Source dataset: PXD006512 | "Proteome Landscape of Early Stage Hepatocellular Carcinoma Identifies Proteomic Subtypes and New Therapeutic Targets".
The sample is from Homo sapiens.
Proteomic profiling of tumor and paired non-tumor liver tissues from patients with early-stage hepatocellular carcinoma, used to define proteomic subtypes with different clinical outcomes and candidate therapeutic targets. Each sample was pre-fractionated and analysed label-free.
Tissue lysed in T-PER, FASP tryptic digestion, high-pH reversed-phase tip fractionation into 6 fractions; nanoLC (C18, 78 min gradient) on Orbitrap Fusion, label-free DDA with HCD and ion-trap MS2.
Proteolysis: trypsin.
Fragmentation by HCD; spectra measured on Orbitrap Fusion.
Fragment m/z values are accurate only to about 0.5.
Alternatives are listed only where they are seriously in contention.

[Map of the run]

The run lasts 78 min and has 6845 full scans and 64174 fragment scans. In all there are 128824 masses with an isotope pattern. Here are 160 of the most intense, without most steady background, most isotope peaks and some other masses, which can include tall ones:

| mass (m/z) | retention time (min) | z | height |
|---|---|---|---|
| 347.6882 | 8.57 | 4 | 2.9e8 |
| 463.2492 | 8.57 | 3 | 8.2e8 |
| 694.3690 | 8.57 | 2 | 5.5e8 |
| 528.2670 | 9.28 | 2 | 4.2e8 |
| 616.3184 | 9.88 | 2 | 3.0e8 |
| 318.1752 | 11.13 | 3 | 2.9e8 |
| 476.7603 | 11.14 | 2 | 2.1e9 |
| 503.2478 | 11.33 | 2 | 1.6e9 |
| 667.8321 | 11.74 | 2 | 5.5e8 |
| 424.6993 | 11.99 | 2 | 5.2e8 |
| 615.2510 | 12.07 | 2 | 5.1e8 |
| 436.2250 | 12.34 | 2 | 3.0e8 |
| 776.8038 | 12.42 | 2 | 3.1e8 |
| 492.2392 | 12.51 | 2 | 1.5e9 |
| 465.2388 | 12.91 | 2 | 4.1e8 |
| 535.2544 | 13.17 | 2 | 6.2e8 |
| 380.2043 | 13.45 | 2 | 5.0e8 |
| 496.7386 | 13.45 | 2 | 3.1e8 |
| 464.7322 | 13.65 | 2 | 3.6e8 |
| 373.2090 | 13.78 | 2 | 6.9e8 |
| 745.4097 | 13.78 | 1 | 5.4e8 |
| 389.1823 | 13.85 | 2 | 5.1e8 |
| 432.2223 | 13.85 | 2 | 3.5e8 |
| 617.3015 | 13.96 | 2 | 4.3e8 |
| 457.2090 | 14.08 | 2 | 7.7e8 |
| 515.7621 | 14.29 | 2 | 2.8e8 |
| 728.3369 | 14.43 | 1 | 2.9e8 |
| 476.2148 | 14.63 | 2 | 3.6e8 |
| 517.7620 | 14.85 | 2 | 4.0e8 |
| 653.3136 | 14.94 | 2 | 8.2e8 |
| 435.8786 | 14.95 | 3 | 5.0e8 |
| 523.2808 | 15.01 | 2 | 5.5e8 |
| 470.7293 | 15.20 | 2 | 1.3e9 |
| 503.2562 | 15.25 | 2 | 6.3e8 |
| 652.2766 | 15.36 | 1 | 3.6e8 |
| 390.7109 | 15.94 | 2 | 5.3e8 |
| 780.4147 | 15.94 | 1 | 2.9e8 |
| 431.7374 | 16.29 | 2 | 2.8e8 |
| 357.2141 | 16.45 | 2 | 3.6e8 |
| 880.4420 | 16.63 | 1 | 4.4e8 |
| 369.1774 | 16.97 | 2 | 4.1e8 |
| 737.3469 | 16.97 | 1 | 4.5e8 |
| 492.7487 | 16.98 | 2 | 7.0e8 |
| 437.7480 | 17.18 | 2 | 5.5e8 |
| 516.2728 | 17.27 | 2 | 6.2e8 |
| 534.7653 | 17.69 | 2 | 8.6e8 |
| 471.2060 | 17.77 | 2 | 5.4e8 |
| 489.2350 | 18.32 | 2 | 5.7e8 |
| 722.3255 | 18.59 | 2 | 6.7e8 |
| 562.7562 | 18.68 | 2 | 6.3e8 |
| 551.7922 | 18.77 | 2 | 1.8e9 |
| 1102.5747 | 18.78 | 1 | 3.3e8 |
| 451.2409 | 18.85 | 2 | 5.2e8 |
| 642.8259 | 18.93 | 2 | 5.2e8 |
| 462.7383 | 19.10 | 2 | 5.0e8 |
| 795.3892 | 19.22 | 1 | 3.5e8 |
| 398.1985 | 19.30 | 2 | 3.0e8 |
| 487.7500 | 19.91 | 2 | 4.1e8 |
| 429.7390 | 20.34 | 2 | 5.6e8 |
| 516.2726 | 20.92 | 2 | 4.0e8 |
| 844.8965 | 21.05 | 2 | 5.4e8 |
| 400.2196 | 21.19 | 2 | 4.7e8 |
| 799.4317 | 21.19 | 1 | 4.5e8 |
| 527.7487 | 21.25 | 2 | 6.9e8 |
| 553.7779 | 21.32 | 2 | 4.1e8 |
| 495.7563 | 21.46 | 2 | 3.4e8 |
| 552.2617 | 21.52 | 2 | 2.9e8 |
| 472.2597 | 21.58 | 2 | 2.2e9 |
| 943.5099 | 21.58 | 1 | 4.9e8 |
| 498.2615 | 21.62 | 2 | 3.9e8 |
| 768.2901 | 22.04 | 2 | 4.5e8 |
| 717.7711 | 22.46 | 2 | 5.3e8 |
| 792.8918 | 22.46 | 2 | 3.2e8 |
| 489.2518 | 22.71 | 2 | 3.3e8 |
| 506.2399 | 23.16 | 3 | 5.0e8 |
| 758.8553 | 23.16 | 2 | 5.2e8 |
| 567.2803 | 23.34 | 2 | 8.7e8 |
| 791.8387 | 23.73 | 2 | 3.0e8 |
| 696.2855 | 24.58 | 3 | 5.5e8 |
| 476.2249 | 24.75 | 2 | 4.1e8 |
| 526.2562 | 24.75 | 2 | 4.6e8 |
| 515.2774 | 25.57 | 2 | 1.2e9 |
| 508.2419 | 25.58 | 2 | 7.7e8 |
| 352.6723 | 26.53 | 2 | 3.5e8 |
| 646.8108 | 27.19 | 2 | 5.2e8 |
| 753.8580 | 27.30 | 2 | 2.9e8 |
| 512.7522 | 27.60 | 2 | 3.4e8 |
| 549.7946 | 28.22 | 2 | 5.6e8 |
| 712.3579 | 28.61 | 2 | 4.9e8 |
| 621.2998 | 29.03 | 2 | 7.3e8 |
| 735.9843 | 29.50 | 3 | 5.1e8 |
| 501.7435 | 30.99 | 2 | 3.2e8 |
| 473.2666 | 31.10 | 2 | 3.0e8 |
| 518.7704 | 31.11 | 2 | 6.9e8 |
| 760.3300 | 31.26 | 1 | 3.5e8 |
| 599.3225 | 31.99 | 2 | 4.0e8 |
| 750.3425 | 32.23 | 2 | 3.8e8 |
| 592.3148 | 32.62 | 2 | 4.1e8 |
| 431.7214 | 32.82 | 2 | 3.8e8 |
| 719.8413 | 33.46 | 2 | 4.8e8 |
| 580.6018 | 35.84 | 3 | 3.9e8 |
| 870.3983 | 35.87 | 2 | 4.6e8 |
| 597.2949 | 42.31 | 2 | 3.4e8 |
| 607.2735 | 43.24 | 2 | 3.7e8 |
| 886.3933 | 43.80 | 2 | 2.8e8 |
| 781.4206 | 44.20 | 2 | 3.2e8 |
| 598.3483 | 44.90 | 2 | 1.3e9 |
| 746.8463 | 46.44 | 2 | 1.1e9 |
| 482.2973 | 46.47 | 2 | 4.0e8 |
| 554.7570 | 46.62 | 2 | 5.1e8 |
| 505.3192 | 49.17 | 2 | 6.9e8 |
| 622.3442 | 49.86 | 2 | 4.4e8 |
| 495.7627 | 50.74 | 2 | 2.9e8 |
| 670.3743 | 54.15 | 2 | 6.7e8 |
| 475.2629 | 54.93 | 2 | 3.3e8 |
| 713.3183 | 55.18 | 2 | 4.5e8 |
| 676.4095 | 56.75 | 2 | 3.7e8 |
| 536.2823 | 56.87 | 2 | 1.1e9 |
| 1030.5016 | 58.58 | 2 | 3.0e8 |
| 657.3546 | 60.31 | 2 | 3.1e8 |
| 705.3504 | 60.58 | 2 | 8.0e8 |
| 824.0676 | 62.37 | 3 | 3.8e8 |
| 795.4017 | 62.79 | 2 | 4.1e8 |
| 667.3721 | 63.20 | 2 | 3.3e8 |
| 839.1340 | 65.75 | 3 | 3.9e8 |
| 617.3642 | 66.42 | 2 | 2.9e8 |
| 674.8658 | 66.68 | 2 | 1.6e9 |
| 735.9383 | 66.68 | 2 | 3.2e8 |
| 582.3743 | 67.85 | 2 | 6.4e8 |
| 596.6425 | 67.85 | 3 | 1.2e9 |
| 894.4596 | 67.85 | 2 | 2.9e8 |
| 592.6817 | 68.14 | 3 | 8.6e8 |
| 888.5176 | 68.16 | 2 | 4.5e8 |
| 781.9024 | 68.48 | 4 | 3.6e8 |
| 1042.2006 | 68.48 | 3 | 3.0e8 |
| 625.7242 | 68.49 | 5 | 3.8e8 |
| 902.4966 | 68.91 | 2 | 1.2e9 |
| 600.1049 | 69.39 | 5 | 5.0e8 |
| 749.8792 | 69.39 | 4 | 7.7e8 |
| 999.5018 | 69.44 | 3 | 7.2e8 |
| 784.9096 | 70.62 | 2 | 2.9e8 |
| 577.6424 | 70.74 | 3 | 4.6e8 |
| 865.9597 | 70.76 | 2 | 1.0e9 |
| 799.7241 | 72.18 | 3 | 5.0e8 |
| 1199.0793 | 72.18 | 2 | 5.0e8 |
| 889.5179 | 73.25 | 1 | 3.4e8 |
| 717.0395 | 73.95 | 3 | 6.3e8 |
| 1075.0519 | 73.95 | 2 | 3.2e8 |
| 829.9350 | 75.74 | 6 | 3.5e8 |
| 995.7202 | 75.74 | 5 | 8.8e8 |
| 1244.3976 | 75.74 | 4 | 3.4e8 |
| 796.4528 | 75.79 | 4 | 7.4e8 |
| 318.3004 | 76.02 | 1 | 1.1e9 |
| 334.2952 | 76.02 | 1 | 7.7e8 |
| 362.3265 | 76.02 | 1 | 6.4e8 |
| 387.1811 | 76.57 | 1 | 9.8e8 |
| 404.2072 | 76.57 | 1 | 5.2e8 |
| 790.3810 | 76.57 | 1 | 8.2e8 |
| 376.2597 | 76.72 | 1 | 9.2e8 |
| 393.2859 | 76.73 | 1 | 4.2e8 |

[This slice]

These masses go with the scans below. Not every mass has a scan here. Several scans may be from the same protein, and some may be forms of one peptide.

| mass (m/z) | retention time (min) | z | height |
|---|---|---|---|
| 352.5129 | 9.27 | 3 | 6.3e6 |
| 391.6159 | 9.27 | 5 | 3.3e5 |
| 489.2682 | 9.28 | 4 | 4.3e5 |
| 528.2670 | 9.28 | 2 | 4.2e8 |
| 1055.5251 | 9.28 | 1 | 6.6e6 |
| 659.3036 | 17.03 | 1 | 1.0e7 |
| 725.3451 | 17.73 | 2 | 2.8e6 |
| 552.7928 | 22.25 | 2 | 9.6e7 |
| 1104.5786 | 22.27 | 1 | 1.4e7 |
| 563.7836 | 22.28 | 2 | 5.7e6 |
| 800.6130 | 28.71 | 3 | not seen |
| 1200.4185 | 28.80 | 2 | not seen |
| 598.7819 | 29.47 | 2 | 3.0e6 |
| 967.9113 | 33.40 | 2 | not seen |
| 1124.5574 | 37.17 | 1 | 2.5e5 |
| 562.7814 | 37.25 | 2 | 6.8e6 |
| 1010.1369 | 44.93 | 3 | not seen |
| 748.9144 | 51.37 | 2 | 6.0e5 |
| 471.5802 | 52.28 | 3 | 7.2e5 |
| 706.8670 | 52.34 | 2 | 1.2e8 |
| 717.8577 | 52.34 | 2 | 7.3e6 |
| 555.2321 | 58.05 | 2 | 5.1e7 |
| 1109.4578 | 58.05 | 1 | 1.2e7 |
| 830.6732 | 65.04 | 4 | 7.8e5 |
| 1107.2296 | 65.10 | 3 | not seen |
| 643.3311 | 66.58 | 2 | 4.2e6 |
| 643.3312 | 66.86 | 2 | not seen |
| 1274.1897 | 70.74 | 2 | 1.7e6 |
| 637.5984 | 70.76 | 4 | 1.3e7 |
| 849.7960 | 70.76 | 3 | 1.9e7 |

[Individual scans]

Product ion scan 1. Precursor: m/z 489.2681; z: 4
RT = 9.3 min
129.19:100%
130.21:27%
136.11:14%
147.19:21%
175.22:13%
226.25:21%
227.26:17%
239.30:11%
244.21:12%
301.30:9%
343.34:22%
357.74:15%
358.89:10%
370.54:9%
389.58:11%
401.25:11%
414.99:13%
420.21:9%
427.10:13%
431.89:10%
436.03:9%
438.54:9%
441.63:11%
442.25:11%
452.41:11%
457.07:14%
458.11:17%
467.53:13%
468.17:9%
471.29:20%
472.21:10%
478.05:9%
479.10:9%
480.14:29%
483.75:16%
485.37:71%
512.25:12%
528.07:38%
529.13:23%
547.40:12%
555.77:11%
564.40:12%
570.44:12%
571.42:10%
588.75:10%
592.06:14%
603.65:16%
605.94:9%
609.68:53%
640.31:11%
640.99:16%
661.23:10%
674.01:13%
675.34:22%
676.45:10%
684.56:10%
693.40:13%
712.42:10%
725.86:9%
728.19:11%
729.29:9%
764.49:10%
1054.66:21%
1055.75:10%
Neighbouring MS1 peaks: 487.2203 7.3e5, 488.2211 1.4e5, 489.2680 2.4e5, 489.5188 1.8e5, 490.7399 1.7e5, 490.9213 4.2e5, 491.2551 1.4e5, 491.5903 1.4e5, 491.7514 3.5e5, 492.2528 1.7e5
Annotated peaks: 129.19 [y1-H2O], 147.19 [y1], 244.21 [b2], 343.34 [y3], 414.99 [y7 2+], 528.07 [y9 2+], 570.44 [y5], 592.06 [y10 2+], 609.68 [y16 3+], 675.34 [b6], 676.45 [b6 isotope], 1054.66 [y9], 1055.75 [y9 isotope]
Peptide matches:
1) KDDSTKPKPEEEVKPVK (99%)
From: BRO1 domain-containing protein BROX (BROX, Q5VW32)

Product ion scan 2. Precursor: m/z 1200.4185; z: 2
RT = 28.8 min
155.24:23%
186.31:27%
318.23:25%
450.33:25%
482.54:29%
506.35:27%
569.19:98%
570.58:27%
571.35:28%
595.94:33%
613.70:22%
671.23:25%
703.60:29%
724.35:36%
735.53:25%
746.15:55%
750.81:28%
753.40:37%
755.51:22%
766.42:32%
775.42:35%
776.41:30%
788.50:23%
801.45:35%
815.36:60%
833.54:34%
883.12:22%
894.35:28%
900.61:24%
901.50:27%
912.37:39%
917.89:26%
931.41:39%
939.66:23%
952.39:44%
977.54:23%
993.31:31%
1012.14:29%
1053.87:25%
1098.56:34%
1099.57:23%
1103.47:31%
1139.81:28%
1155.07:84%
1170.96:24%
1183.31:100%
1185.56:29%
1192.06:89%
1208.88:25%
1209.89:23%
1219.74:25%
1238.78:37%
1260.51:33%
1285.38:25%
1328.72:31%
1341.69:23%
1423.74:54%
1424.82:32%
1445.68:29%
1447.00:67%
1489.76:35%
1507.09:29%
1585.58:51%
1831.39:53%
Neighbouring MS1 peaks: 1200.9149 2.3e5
Annotated peaks: 318.23 [y2-NH3], 569.19 [y4 or b4-H2O], 671.23 [b11 2+ or y11-H2O 2+], 775.42 [b6], 815.36 [y6], 894.35 [b7-H2O], 912.37 [b7], 1260.51 [y10], 1341.69 [b11 or y11-H2O], 1585.58 [b13], 1831.39 [b15]
Peptide matches:
1) HC[Carbamidomethyl]EC[Carbamidomethyl]STDEVNSEDMDAYC[Carbamidomethyl]R + a sodium ion in place of a proton (+21.982 Da) (site open) (40%)
From: Integrin beta-1 (ITGB1, P05556), if the peptide is right

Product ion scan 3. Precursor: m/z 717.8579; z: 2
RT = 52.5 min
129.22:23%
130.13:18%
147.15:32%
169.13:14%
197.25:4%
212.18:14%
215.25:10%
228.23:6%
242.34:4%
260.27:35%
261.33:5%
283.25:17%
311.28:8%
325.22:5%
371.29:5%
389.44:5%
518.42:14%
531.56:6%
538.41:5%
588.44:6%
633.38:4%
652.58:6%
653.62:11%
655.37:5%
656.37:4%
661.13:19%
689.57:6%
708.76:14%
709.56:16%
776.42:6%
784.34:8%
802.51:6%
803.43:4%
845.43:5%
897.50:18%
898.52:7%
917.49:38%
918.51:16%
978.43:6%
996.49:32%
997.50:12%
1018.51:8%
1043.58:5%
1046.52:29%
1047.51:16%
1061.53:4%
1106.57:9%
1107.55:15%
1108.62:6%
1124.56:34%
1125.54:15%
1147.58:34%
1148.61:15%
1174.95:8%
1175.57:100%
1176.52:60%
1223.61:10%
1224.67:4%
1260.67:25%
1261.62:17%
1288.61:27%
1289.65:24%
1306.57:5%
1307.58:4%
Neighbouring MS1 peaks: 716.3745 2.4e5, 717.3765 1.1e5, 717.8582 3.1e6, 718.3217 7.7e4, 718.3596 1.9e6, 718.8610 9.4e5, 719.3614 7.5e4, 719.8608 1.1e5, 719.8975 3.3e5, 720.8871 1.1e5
Annotated peaks: 129.22 [y1-H2O], 147.15 [y1], 212.18 [b3], 242.34 [y2-H2O], 260.27 [y2], 283.25 [a4], 311.28 [b4], 371.29 [y3-H2O], 389.44 [y3], 518.42 [y4], 538.41 [b6], 661.13 [y11 2+], 689.57 [y12 2+], 708.76 [parent-H2O 2+], 784.34 [y6], 802.51 [b8], 897.50 [y7], 898.52 [y7 isotope], 917.49 [b9], 918.51 [b9 isotope], 978.43 [y8-H2O], 996.49 [y8], 997.50 [y8 isotope], 1018.51 [a10], 1046.52 [b10], 1047.51 [b10 isotope], 1106.57 [y9-H2O], 1107.55 [y9-NH3], 1108.62 [y9-NH3 isotope], 1124.56 [y9], 1125.54 [y9 isotope], 1147.58 [a11], 1175.57 [b11], 1176.52 [b11 isotope], 1223.61 [y10], 1224.67 [y10 isotope], 1260.67 [a12], 1288.61 [b12], 1289.65 [b12 isotope]
Peptide matches:
1) GGPVQVLEDEELK with a sodium ion in place of a proton (+21.982 Da); the site is not settled (90%)
From: Methanethiol oxidase (SELENBP1, Q13228)

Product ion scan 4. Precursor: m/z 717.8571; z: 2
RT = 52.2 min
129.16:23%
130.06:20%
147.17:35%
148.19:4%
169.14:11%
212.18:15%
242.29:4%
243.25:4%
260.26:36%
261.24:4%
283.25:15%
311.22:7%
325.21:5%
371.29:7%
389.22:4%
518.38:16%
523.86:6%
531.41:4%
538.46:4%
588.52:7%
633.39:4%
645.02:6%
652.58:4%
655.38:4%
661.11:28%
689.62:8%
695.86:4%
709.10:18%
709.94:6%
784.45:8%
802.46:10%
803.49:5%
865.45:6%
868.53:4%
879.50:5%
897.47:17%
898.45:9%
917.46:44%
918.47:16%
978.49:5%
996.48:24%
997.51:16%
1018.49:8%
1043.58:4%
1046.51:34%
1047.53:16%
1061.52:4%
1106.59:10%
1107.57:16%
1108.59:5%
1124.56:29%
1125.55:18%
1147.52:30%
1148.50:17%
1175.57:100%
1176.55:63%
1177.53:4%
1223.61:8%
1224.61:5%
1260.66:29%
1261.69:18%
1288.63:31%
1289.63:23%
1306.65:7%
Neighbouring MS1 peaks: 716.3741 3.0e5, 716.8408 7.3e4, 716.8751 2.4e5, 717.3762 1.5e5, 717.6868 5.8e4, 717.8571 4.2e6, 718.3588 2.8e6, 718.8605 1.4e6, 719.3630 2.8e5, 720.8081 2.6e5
Same precursor as scan 3 and at about the same time. Shared peaks include that scan's y3, y4, y7, y8, y9, y10, y11 2+ and y12 2+.
Annotated peaks: 129.16 [y1-H2O], 147.17 [y1], 212.18 [b3], 242.29 [y2-H2O], 243.25 [y2-NH3], 260.26 [y2], 283.25 [a4], 311.22 [b4], 371.29 [y3-H2O], 389.22 [y3], 518.38 [y4], 538.46 [b6], 661.11 [y11 2+], 689.62 [y12 2+], 709.10 [parent-H2O 2+], 802.46 [b8], 803.49 [b8 isotope], 879.50 [y7-H2O], 897.47 [y7], 898.45 [y7 isotope], 917.46 [b9], 918.47 [b9 isotope], 978.49 [y8-H2O], 996.48 [y8], 997.51 [y8 isotope], 1018.49 [a10], 1046.51 [b10], 1047.53 [b10 isotope], 1106.59 [y9-H2O], 1107.57 [y9-NH3], 1108.59 [y9-NH3 isotope], 1124.56 [y9], 1125.55 [y9 isotope], 1147.52 [a11], 1175.57 [b11], 1176.55 [b11 isotope], 1223.61 [y10], 1224.61 [y10 isotope], 1260.66 [a12], 1288.63 [b12], 1289.63 [b12 isotope]
Peptide matches:
1) GGPVQVLEDEELK and a sodium ion in place of a proton (+21.982 Da), position not fixed by the fragments (90%)
From: Methanethiol oxidase (SELENBP1, Q13228)

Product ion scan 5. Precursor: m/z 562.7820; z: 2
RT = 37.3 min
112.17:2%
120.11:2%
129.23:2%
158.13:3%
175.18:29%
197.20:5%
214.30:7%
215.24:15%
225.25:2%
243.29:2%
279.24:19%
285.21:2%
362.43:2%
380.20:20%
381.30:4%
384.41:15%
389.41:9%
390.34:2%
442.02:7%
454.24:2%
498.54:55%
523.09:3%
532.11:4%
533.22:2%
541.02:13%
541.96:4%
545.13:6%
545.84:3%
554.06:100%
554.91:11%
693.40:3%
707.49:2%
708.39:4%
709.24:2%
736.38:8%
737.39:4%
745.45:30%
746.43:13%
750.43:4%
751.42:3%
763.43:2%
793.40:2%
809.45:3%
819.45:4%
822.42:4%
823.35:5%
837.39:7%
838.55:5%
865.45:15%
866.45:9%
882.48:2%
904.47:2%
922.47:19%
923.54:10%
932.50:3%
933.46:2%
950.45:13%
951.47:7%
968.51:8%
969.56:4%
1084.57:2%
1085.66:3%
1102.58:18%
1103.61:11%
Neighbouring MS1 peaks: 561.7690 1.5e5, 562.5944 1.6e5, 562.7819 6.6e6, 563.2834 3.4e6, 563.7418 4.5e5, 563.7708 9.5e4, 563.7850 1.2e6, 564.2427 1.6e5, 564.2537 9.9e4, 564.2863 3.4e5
Annotated peaks: 158.13 [y1-NH3], 175.18 [y1], 215.24 [a2], 225.25 [b2-H2O], 380.20 [b3], 381.30 [b3 isotope], 389.41 [y3], 390.34 [y3 isotope], 498.54 [y9 2+], 554.06 [parent-H2O 2+], 708.39 [a7], 736.38 [b7], 737.39 [b7 isotope], 745.45 [y7], 746.43 [y7 isotope], 809.45 [a8], 819.45 [b8-H2O], 837.39 [b8], 865.45 [y8-NH3], 866.45 [y8-NH3 isotope], 882.48 [y8], 922.47 [a9], 932.50 [b9-H2O], 950.45 [b9], 951.47 [b9 isotope]
Peptide matches:
1) EIDGGLETLR + a sodium ion in place of a proton (+21.982 Da) (site open) (90%)
From: Electron transfer flavoprotein subunit beta (ETFB, P38117)

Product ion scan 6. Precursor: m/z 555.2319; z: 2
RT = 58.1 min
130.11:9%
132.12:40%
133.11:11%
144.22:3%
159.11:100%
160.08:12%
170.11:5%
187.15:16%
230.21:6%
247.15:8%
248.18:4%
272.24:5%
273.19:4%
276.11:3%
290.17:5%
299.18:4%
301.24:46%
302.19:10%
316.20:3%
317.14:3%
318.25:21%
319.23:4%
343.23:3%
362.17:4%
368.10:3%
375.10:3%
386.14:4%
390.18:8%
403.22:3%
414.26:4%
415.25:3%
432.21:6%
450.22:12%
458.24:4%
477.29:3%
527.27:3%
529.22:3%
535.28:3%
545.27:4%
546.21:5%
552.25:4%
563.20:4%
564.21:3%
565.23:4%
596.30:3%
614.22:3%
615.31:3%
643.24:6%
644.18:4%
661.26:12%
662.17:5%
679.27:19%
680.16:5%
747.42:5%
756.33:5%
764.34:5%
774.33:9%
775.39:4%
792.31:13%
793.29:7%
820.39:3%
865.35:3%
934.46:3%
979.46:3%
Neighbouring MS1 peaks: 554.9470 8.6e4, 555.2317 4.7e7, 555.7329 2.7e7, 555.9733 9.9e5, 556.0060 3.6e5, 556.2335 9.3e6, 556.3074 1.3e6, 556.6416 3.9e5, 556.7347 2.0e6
Annotated peaks: 132.12 [y1], 159.11 [immonium W], 230.21 [b3], 301.24 [y2-NH3], 318.25 [y2], 362.17 [a4], 390.18 [b4], 477.29 [b5], 615.31 [y5-H2O], 661.26 [b7-H2O], 662.17 [b7-H2O isotope], 679.27 [b7], 680.16 [b7 isotope], 764.34 [a8], 774.33 [b8-H2O], 775.39 [b8-H2O isotope], 792.31 [b8], 793.29 [b8 isotope]
Peptide matches:
1) GGDC[Carbamidomethyl]SSDIWI (99%)
From: Methanethiol oxidase (SELENBP1, Q13228)

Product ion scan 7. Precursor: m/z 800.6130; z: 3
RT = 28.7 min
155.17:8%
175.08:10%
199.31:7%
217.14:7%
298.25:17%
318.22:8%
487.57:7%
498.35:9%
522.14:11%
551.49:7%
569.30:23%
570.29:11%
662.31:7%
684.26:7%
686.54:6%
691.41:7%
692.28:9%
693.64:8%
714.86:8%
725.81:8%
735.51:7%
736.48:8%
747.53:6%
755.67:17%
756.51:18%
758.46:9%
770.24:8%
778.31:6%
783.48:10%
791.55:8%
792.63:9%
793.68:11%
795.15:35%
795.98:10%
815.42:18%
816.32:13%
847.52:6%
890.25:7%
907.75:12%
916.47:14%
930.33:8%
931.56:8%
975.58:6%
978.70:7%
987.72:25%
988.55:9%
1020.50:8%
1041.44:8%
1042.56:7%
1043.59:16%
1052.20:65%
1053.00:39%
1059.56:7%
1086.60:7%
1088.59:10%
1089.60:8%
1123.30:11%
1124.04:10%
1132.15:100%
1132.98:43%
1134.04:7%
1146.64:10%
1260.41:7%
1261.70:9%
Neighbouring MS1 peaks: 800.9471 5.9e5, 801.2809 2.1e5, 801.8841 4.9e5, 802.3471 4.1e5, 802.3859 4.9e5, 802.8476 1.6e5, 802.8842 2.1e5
Annotated peaks: 175.08 [y1], 298.25 [b2], 318.22 [y2-NH3], 498.35 [y3], 569.30 [y4], 570.29 [y4 isotope], 662.31 [b11-H2O 2+], 684.26 [y5], 755.67 [y12 2+], 793.68 [b13 2+], 815.42 [y6], 890.25 [b7], 907.75 [y15 2+ or b15-H2O 2+], 916.47 [b15 2+], 930.33 [y7], 987.72 [y16 2+], 1041.44 [b8 or y8-H2O], 1052.20 [y17 2+], 1059.56 [y8], 1132.15 [y18 2+], 1146.64 [y9], 1260.41 [y10]
Peptide matches:
1) HC[Carbamidomethyl]EC[Carbamidomethyl]STDEVNSEDMDAYC[Carbamidomethyl]R and a sodium ion in place of a proton (+21.982 Da), position not fixed by the fragments (90%)
From: Integrin beta-1 (ITGB1, P05556)

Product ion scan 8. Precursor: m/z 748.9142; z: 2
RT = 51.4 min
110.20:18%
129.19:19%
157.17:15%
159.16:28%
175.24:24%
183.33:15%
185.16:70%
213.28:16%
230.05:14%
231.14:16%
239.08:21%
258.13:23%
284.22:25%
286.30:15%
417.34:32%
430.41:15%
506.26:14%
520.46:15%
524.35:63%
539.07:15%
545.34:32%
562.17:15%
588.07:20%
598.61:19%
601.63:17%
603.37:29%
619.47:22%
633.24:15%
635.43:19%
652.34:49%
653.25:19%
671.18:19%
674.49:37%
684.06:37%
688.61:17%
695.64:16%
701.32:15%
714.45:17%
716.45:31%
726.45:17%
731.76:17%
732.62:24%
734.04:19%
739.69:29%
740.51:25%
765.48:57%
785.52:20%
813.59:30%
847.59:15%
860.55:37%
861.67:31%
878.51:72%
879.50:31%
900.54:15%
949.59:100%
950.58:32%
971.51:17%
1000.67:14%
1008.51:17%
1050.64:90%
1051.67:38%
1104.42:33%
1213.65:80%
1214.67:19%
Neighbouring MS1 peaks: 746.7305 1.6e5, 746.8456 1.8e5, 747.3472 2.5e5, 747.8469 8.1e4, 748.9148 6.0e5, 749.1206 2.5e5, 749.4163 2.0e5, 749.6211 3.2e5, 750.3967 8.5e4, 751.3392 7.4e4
Annotated peaks: 110.20 [immonium H], 157.17 [a2 or y1-H2O], 175.24 [y1], 185.16 [b2], 284.22 [b3], 506.26 [y4-H2O], 524.35 [y4], 619.47 [b6], 652.34 [y5], 653.25 [y5 isotope], 714.45 [b7-H2O], 765.48 [y6], 878.51 [y7], 879.50 [y7 isotope], 949.59 [y8], 950.58 [y8 isotope], 1050.64 [y9], 1051.67 [y9 isotope], 1213.65 [y10], 1214.67 [y10 isotope]
Peptide matches:
1) LAVYTALLQPHDR (99%)
From: Serine hydroxymethyltransferase, mitochondrial (SHMT2, P34897)

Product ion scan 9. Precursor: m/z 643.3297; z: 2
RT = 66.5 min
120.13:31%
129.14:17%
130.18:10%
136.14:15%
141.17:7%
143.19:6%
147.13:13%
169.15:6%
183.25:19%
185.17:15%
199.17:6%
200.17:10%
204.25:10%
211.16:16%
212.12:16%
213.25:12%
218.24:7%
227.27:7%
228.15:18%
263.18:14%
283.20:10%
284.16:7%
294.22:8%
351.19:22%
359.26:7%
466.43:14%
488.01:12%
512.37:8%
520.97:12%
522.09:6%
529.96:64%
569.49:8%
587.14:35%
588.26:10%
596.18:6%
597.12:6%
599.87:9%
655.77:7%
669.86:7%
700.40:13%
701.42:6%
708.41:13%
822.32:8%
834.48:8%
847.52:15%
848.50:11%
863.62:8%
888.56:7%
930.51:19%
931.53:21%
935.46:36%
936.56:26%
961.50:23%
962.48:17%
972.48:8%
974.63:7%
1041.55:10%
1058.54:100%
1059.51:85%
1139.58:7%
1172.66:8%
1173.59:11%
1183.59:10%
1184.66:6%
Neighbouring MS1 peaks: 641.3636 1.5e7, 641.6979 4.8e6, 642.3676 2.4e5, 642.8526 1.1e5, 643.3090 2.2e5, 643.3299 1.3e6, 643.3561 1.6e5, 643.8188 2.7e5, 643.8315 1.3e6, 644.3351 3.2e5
Annotated peaks: 120.13 [immonium F], 129.14 [y1-H2O], 147.13 [y1], 200.17 [a2], 204.25 [y2], 211.16 [b2-NH3], 228.15 [b2], 294.22 [y5 2+], 351.19 [y3], 520.97 [y9-H2O 2+], 529.96 [y9 2+], 587.14 [y5 or y10 2+], 700.40 [y6], 701.42 [y6 isotope], 847.52 [y7], 935.46 [b8], 936.56 [b8 isotope], 961.50 [y8], 962.48 [y8 isotope], 1041.55 [y9-NH3], 1058.54 [y9], 1059.51 [y9 isotope], 1139.58 [b10], 1172.66 [y10]
Peptide matches:
1) LNPNFLVDFGK with a sodium ion in place of a proton (+21.982 Da) (unlocalised) (90%)
From: Methanethiol oxidase (SELENBP1, Q13228)

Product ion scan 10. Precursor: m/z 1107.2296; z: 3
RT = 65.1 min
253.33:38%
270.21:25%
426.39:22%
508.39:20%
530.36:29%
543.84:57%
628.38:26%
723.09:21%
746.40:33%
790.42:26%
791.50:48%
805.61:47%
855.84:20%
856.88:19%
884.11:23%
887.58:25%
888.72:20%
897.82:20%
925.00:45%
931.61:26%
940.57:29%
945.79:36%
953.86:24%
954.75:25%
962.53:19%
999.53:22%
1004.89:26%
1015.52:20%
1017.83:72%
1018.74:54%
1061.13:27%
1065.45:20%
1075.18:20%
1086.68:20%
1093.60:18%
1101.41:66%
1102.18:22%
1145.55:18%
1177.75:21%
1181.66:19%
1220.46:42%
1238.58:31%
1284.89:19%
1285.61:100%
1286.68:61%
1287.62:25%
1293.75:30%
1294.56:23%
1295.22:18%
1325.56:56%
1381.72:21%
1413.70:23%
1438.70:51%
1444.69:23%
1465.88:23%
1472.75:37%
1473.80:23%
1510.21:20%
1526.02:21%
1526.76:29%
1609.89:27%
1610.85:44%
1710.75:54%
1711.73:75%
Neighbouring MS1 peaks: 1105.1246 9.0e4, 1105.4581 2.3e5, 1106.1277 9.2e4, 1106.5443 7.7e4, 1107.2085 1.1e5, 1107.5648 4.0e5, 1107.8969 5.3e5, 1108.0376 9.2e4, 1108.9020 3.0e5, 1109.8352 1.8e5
Annotated peaks: 270.21 [b2], 508.39 [b10 2+], 530.36 [y8 2+], 543.84 [b11 2+], 790.42 [b8], 805.61 [b15 2+], 855.84 [y14 2+], 887.58 [b9], 897.82 [b17 2+], 953.86 [b18 2+], 1004.89 [y16 2+], 1015.52 [b10], 1017.83 [y27 3+ or b19 2+], 1061.13 [y17 2+], 1086.68 [b11], 1101.41 [parent-H2O 3+], 1181.66 [b12-H2O], 1285.61 [y10], 1286.68 [y10 isotope], 1413.70 [y11], 1472.75 [b14], 1473.80 [b14 isotope], 1526.02 [y27 2+], 1526.76 [y12], 1609.89 [b15], 1710.75 [y14]
Peptide matches:
1) LRPPPSAAPQAILC[Carbamidomethyl]HPSLQPEEYMAYVQR (90%)
From: Protein OS-9 (OS9, Q13438)

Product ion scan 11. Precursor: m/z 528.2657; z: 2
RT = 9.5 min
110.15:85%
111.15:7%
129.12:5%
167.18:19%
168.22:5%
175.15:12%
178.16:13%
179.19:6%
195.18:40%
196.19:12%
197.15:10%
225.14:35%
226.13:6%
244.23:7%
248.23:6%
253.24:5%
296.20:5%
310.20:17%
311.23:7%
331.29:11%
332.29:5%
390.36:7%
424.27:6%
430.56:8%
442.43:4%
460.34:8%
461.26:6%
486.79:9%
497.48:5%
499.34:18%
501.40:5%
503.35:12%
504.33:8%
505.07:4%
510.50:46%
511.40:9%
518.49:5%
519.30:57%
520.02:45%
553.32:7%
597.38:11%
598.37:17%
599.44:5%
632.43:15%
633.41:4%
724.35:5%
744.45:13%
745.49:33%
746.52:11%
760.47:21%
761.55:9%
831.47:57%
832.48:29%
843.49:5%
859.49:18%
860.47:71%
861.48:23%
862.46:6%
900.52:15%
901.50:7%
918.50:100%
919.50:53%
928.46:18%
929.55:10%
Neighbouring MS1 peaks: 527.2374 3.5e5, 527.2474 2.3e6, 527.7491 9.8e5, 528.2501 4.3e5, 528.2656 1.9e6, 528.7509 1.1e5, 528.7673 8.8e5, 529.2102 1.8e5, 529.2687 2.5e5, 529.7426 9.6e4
Annotated peaks: 129.12 [y1-H2O], 167.18 [a2], 195.18 [b2], 248.23 [y2], 310.20 [b3], 424.27 [b4], 501.40 [y4-H2O], 632.43 [y5], 633.41 [y5 isotope], 843.49 [y7-H2O], 861.48 [y7], 862.46 [y7 isotope], 900.52 [y8-H2O], 918.50 [y8], 919.50 [y8 isotope]
Peptide matches:
1) HGDNLRDTK (98%)
From: Keratin, type II cytoskeletal 79 (KRT79, Q5XKE5) (or a close relative)

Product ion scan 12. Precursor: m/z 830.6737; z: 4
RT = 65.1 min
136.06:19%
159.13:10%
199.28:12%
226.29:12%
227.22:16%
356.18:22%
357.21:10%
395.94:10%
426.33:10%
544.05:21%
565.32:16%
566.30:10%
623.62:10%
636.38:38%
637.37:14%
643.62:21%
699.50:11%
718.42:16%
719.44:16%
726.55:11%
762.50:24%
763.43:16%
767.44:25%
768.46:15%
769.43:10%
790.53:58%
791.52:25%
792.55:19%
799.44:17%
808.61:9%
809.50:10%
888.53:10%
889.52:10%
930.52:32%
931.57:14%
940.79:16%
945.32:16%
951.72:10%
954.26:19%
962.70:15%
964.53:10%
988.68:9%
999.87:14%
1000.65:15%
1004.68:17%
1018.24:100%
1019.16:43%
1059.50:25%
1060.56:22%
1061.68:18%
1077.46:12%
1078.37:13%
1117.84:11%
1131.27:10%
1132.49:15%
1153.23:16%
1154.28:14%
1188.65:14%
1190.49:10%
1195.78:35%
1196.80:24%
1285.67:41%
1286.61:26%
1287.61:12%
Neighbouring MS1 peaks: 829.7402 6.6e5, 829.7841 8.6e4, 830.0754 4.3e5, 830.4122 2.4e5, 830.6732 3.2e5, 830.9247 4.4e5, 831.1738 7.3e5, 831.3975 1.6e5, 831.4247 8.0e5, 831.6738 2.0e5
The same neutral mass as scan 10, in a different charge state and at about the same time. The peaks in common include scan 10's b8, b11 2+, b18 2+, y10 and y16 2+.
Annotated peaks: 136.06 [immonium Y], 395.94 [b8 2+], 544.05 [b11 2+], 565.32 [y4], 636.38 [y5], 637.37 [y5 isotope], 762.50 [a8], 767.44 [y6], 768.46 [y6 isotope], 790.53 [b8], 791.52 [b8 isotope], 888.53 [b17-H2O 2+], 930.52 [y7], 931.57 [y7 isotope], 954.26 [b18 2+], 1004.68 [y16 2+], 1018.24 [b19 2+], 1059.50 [y8], 1117.84 [y18 2+], 1131.27 [b21 2+], 1153.23 [y19 2+], 1188.65 [y9], 1195.78 [b22 2+], 1285.67 [y10], 1286.61 [y10 isotope]
Peptide matches:
1) LRPPPSAAPQAILC[Carbamidomethyl]HPSLQPEEYMAYVQR (99%)
From: Protein OS-9 (OS9, Q13438)

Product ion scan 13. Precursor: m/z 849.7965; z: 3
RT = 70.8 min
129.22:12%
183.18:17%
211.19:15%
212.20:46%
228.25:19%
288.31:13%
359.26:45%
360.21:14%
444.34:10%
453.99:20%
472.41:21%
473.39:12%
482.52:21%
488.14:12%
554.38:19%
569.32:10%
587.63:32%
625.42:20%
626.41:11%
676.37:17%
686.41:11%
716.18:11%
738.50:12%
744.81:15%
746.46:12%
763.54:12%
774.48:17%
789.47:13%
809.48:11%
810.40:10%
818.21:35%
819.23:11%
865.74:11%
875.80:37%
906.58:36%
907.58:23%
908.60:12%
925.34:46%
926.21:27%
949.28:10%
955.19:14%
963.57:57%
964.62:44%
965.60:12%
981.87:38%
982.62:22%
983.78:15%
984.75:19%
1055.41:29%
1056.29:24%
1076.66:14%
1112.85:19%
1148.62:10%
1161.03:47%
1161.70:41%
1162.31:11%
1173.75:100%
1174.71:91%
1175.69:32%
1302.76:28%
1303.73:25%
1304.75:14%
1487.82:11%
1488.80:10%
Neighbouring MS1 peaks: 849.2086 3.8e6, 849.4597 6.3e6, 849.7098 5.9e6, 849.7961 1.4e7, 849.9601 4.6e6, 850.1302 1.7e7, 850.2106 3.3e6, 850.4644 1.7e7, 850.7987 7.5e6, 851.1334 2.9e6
Compared with scan 9, the neutral mass is about 1261.72 Da heavier. Shared peaks include scan 9's b2. Moved by the same mass, divided by the ion's charge: scan 9's y5 2+ to 925.34 (y17 2+ here), y9 2+ to 1161.03 (y21 2+ here).
Annotated peaks: 211.19 [b2-NH3], 228.25 [b2], 288.31 [y2], 453.99 [y8 2+], 482.52 [y9 2+], 554.38 [y4], 569.32 [b5-NH3], 587.63 [y11 2+], 625.42 [y5], 716.18 [y13 2+], 738.50 [y6], 744.81 [y14 2+], 774.48 [y21 3+], 809.48 [y7], 818.21 [y15 2+], 875.80 [y16 2+], 906.58 [y8], 907.58 [y8 isotope], 925.34 [y17 2+], 963.57 [y9], 964.62 [y9 isotope], 981.87 [y18 2+], 1055.41 [y19 2+], 1076.66 [y10], 1161.03 [y21 2+], 1173.75 [y11], 1174.71 [y11 isotope], 1302.76 [y12], 1303.73 [y12 isotope], 1487.82 [y14], 1488.80 [y14 isotope]
Peptide matches:
1) LNPNFLVDFGKEPLGPALAHELR (99%)
From: Methanethiol oxidase (SELENBP1, Q13228)

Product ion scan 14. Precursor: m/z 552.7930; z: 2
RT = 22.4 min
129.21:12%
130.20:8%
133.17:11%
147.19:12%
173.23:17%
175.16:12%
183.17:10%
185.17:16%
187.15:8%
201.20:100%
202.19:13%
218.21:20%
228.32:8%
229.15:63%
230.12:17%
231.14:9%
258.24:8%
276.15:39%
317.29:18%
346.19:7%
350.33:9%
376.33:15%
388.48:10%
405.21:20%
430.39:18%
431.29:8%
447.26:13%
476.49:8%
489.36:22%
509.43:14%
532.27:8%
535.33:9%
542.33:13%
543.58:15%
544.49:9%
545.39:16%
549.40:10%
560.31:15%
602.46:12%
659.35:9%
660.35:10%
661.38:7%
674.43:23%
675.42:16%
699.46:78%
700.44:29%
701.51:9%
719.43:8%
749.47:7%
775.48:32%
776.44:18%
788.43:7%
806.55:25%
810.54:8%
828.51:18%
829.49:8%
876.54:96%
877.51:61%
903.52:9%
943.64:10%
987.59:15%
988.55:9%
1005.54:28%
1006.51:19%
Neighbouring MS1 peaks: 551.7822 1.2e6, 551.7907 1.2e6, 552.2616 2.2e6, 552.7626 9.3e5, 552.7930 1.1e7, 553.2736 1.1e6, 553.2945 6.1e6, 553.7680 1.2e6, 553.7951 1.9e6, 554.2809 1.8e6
Annotated peaks: 129.21 [y1-H2O], 147.19 [y1], 201.20 [a2], 218.21 [y2], 229.15 [b2], 317.29 [y3], 388.48 [y7 2+], 430.39 [y4], 431.29 [b4], 532.27 [a5], 542.33 [b5-H2O], 545.39 [y5], 560.31 [b5], 674.43 [y6], 775.48 [y7], 776.44 [y7 isotope], 788.43 [b7], 876.54 [y8], 877.51 [y8 isotope], 987.59 [y9-H2O], 1005.54 [y9], 1006.51 [y9 isotope]
Peptide matches:
1) VETTEDLVAK (99%)
From: Electron transfer flavoprotein subunit beta (ETFB, P38117)

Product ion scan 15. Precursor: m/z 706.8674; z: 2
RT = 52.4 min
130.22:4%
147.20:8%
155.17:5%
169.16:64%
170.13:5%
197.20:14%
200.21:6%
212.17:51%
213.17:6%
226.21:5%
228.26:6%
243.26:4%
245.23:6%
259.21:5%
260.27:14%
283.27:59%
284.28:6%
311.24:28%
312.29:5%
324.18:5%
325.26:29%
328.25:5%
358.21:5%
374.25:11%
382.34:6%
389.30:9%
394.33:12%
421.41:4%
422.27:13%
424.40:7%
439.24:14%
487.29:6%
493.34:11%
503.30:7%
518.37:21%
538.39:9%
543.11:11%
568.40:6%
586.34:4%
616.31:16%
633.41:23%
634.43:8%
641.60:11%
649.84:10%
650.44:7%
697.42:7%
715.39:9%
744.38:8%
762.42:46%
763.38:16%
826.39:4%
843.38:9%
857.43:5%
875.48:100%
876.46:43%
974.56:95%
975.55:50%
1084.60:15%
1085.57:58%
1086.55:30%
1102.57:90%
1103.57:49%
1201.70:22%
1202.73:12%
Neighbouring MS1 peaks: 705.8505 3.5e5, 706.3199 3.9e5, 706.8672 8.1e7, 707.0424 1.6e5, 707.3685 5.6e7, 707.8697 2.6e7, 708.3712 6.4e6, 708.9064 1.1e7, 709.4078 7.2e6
Relative to scan 4, this peptide measures about 21.98 Da lighter. Shared peaks include scan 4's b3, b4, b6, y1, y2, y3 and y4. Shifted by that mass, divided by the ion's charge: scan 4's y7 to 875.48, y8 to 974.56, y9 to 1102.57, y10 to 1201.70, y11 2+ to 649.84.
Annotated peaks: 130.22 [y1-NH3], 147.20 [y1], 212.17 [b3], 243.26 [y2-NH3], 260.27 [y2], 283.27 [a4], 311.24 [b4], 389.30 [y3], 421.41 [b5-H2O], 422.27 [b5-NH3], 439.24 [b5], 518.37 [y4], 538.39 [b6], 616.31 [y5-NH3], 633.41 [y5], 649.84 [y11 2+], 744.38 [y6-H2O], 762.42 [y6], 763.38 [y6 isotope], 857.43 [y7-H2O], 875.48 [y7], 876.46 [y7 isotope], 974.56 [y8], 975.55 [y8 isotope], 1084.60 [y9-H2O], 1085.57 [y9-NH3], 1086.55 [y9-NH3 isotope], 1102.57 [y9], 1103.57 [y9 isotope], 1201.70 [y10], 1202.73 [y10 isotope]
Peptide matches:
1) GGPVQVLEDEELK (99%)
From: Methanethiol oxidase (SELENBP1, Q13228)

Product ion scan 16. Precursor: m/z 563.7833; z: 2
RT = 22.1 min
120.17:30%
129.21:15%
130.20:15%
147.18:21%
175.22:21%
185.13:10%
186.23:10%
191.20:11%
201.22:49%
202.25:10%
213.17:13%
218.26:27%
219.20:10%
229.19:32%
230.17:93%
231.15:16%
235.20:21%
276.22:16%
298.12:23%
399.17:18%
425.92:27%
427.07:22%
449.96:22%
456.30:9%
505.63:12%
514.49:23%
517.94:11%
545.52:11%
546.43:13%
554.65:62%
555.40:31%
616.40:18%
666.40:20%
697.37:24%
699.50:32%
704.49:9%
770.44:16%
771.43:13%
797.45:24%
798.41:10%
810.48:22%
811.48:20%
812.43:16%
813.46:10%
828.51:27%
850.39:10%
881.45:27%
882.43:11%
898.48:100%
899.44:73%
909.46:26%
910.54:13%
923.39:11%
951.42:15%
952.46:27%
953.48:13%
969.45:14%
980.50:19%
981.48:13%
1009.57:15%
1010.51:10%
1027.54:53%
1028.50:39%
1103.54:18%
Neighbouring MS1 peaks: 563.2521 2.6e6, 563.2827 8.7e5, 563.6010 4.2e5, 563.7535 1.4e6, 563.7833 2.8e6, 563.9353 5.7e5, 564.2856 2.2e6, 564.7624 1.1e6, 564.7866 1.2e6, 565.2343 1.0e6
Against scan 14, the neutral mass is about 21.98 Da heavier. The peaks in common include scan 14's b2, y1, y2 and y5. Moved by the same mass: scan 14's b7 to 810.48, y7 to 797.45, y8 to 898.48, y9 to 1027.54.
Annotated peaks: 129.21 [y1-H2O], 147.18 [y1], 201.22 [a2], 218.26 [y2], 229.19 [b2], 449.96 [y8 2+], 514.49 [y9 2+], 545.52 [y5], 554.65 [parent-H2O 2+], 697.37 [b6], 797.45 [y7], 798.41 [y7 isotope], 810.48 [b7], 881.45 [y8-NH3 or a8], 898.48 [y8], 899.44 [y8 isotope], 909.46 [b8], 910.54 [b8 isotope], 980.50 [b9], 981.48 [b9 isotope], 1009.57 [y9-H2O], 1027.54 [y9], 1028.50 [y9 isotope]
Peptide matches:
1) VETTEDLVAK with a sodium ion in place of a proton (+21.982 Da); the site is not settled (90%)
From: Electron transfer flavoprotein subunit beta (ETFB, P38117)

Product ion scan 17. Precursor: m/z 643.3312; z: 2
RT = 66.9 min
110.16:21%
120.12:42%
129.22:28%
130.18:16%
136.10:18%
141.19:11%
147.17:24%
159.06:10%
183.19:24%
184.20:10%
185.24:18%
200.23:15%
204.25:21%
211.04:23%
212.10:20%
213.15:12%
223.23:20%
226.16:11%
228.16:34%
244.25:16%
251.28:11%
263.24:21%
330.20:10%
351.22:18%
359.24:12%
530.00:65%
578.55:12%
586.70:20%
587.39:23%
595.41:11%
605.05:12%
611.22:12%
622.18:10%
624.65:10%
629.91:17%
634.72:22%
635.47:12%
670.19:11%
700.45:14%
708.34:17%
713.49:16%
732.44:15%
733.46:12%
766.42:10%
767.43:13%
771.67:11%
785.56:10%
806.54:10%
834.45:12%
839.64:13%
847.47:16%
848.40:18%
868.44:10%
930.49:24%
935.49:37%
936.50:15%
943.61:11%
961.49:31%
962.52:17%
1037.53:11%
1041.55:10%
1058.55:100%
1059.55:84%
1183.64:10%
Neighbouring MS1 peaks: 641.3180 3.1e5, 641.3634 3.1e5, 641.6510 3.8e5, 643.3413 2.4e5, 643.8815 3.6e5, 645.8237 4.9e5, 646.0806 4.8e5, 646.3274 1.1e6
The same precursor as scan 9 and at about the same time. Shared peaks include that scan's y1, y2, y3, y6, y7, y8, y9 and y9 2+.
Annotated peaks: 120.12 [immonium F], 129.22 [y1-H2O], 147.17 [y1], 200.23 [a2], 204.25 [y2], 211.04 [b2-NH3], 228.16 [b2], 351.22 [y3], 530.00 [y9 2+], 587.39 [y5], 700.45 [y6], 847.47 [y7], 935.49 [b8], 936.50 [b8 isotope], 961.49 [y8], 962.52 [y8 isotope], 1041.55 [y9-NH3], 1058.55 [y9], 1059.55 [y9 isotope]
Peptide matches:
1) LNPNFLVDFGK plus a sodium ion in place of a proton (+21.982 Da), site not determined (90%)
From: Methanethiol oxidase (SELENBP1, Q13228)

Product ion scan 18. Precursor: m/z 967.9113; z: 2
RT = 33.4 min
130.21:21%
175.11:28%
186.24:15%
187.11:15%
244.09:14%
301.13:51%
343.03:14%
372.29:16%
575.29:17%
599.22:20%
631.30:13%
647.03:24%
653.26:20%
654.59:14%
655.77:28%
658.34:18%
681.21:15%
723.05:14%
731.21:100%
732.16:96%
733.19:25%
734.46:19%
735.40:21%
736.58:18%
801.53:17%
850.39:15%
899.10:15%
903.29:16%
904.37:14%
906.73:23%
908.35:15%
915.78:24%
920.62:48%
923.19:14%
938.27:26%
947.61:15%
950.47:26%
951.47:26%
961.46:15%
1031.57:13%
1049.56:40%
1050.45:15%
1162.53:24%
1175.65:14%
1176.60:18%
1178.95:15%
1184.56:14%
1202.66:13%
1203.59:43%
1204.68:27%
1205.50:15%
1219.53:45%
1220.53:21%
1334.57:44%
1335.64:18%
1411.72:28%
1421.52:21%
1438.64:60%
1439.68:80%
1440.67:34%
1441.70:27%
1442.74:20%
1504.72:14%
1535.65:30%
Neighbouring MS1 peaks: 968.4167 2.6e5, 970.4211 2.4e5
Annotated peaks: 175.11 [y1], 186.24 [b2], 301.13 [b3], 372.29 [a4], 734.46 [y6], 903.29 [y7-NH3], 1049.56 [y8], 1050.45 [y8 isotope], 1162.53 [y9], 1184.56 [b11-NH3], 1219.53 [y10], 1220.53 [y10 isotope], 1334.57 [y11], 1335.64 [y11 isotope], 1421.52 [y12], 1535.65 [y13]
Peptide matches:
1) ANDVNSN[Deamidated]GIEWSNENDR (98%)
From: cGMP-inhibited 3',5'-cyclic phosphodiesterase 3B (PDE3B, Q13370)

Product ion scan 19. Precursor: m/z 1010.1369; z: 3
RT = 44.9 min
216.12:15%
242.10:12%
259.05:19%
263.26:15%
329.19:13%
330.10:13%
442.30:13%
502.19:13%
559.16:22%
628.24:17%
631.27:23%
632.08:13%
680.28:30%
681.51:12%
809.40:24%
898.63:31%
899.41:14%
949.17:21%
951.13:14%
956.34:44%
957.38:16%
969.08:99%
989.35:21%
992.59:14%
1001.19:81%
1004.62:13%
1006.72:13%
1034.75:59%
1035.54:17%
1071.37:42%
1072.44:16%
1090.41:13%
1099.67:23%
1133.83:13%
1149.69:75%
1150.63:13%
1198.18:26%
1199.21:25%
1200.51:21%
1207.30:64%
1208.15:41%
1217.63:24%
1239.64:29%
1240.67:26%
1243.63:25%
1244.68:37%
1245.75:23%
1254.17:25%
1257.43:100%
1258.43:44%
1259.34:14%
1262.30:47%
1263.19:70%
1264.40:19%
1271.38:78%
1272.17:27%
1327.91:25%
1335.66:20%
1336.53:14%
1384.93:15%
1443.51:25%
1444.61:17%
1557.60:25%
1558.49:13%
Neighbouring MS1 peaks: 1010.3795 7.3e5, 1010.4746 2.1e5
Annotated peaks: 242.10 [b3-H2O], 329.19 [y3-H2O], 898.63 [y15 2+], 949.17 [y16 2+], 989.35 [y8], 1034.75 [y18 2+], 1149.69 [y20 2+], 1198.18 [y21-H2O 2+], 1207.30 [y21 2+], 1262.30 [y22-H2O 2+], 1271.38 [y22 2+], 1327.91 [y23 2+], 1335.66 [y11], 1336.53 [y11 isotope], 1384.93 [y24 2+]
Peptide matches:
1) ASTNIQDTEGNTPLHLAC[Carbamidomethyl]DEERVEEAK selected as M+1 (70%)
2) ASTNIQDTEGN[Deamidated]TPLHLAC[Carbamidomethyl]DEERVEEAK (15%)
A deamidated peptide is hard to tell from a heavier isotope of the unmodified one.
From: 26S proteasome non-ATPase regulatory subunit 10 (PSMD10, O75832)

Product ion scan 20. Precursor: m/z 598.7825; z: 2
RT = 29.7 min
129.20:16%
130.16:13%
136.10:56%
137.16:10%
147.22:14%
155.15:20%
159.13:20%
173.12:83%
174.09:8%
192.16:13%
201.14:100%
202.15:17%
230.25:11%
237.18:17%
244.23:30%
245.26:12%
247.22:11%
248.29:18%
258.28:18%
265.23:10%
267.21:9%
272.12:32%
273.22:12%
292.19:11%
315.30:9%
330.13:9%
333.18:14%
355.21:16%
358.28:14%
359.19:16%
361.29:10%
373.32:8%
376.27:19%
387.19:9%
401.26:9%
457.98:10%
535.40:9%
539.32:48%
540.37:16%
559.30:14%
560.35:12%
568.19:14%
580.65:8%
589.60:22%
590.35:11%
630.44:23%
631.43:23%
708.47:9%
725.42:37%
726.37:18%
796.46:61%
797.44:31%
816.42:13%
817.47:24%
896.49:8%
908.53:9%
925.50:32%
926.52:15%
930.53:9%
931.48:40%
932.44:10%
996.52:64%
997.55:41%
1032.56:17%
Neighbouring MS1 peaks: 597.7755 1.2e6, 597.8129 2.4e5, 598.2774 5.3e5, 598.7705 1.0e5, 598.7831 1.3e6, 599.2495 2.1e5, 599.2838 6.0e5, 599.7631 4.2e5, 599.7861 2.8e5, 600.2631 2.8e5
Annotated peaks: 129.20 [y1-H2O], 136.10 [immonium Y], 147.22 [y1], 159.13 [immonium W], 173.12 [a2], 201.14 [b2], 230.25 [y2-H2O], 244.23 [a3], 248.29 [y2], 272.12 [b3], 358.28 [y3-H2O], 373.32 [a4], 376.27 [y3], 401.26 [b4], 539.32 [y4], 540.37 [y4 isotope], 725.42 [y5], 726.37 [y5 isotope], 796.46 [y6], 797.44 [y6 isotope], 925.50 [y7], 926.52 [y7 isotope], 931.48 [b8-H2O], 996.52 [y8], 997.55 [y8 isotope], 1032.56 [b9-H2O]
Peptide matches:
1) AEAEAWYQTK (99%)
From: Keratin, type II cytoskeletal 79 (KRT79, Q5XKE5) (or a close relative)

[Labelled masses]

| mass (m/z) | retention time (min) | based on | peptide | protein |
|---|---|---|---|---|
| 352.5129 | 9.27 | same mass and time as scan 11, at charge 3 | HGDNLRDTK | KRT79 (or a close relative) |
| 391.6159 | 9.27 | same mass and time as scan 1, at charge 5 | KDDSTKPKPEEEVKPVK | BROX |
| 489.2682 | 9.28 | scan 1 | KDDSTKPKPEEEVKPVK | BROX |
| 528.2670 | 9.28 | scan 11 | HGDNLRDTK | KRT79 (or a close relative) |
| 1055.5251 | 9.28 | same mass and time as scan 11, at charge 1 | HGDNLRDTK | KRT79 (or a close relative) |
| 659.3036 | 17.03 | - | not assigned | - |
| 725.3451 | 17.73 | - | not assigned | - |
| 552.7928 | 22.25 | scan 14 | VETTEDLVAK | ETFB |
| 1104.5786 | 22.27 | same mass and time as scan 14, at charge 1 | VETTEDLVAK | ETFB |
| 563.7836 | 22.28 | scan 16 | VETTEDLVAK and a sodium ion in place of a proton (+21.982 Da), position not fixed by the fragments | ETFB |
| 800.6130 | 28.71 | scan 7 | HC[Carbamidomethyl]EC[Carbamidomethyl]STDEVNSEDMDAYC[Carbamidomethyl]R with a sodium ion in place of a proton (+21.982 Da); the site is not settled | ITGB1 |
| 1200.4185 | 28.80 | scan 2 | HC[Carbamidomethyl]EC[Carbamidomethyl]STDEVNSEDMDAYC[Carbamidomethyl]R with a sodium ion in place of a proton (+21.982 Da); the site is not settled (only a guess) | ITGB1, if the peptide is right |
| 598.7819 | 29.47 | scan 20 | AEAEAWYQTK | KRT79 (or a close relative) |
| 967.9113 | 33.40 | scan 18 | ANDVNSN[Deamidated]GIEWSNENDR | PDE3B |
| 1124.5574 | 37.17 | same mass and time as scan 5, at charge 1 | EIDGGLETLR with a sodium ion in place of a proton (+21.982 Da) (unlocalised) | ETFB |
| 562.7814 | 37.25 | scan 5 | EIDGGLETLR with a sodium ion in place of a proton (+21.982 Da) (unlocalised) | ETFB |
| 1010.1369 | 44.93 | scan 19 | ASTNIQDTEGNTPLHLAC[Carbamidomethyl]DEERVEEAK selected as M+1 (uncertain) | PSMD10 |
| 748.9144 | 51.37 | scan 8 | LAVYTALLQPHDR | SHMT2 |
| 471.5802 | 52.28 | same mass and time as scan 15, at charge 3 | GGPVQVLEDEELK | SELENBP1 |
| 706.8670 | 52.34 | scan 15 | GGPVQVLEDEELK | SELENBP1 |
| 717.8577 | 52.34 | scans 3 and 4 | GGPVQVLEDEELK with a sodium ion in place of a proton (+21.982 Da); the site is not settled | SELENBP1 |
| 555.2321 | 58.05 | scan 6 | GGDC[Carbamidomethyl]SSDIWI | SELENBP1 |
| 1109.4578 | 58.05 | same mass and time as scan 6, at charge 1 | GGDC[Carbamidomethyl]SSDIWI | SELENBP1 |
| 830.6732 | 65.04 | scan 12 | LRPPPSAAPQAILC[Carbamidomethyl]HPSLQPEEYMAYVQR | OS9 |
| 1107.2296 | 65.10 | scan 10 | LRPPPSAAPQAILC[Carbamidomethyl]HPSLQPEEYMAYVQR | OS9 |
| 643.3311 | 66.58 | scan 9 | LNPNFLVDFGK and a sodium ion in place of a proton (+21.982 Da), position not fixed by the fragments | SELENBP1 |
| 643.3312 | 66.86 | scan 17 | LNPNFLVDFGK and a sodium ion in place of a proton (+21.982 Da), position not fixed by the fragments | SELENBP1 |
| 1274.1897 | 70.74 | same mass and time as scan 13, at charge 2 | LNPNFLVDFGKEPLGPALAHELR | SELENBP1 |
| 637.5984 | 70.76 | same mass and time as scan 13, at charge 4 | LNPNFLVDFGKEPLGPALAHELR | SELENBP1 |
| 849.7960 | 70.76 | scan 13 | LNPNFLVDFGKEPLGPALAHELR | SELENBP1 |

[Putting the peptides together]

- Scans 3, 4, 6, 9, 13, 15 and 17: 4 peptides of Methanethiol oxidase (SELENBP1, Q13228). These scans cover residues 358-370, 438-460 and 463-472 of its 472 residues.
- Scans 5, 14 and 16: 2 peptides of Electron transfer flavoprotein subunit beta (ETFB, P38117). These scans cover residues 165-174 and 239-248 of its 255 residues.
- Scans 11 and 20: 2 peptides of Keratin, type II cytoskeletal 79 (KRT79, Q5XKE5). These scans cover residues 331-340 and 351-359 of its 535 residues. 1 of the peptides could also come from a close relative.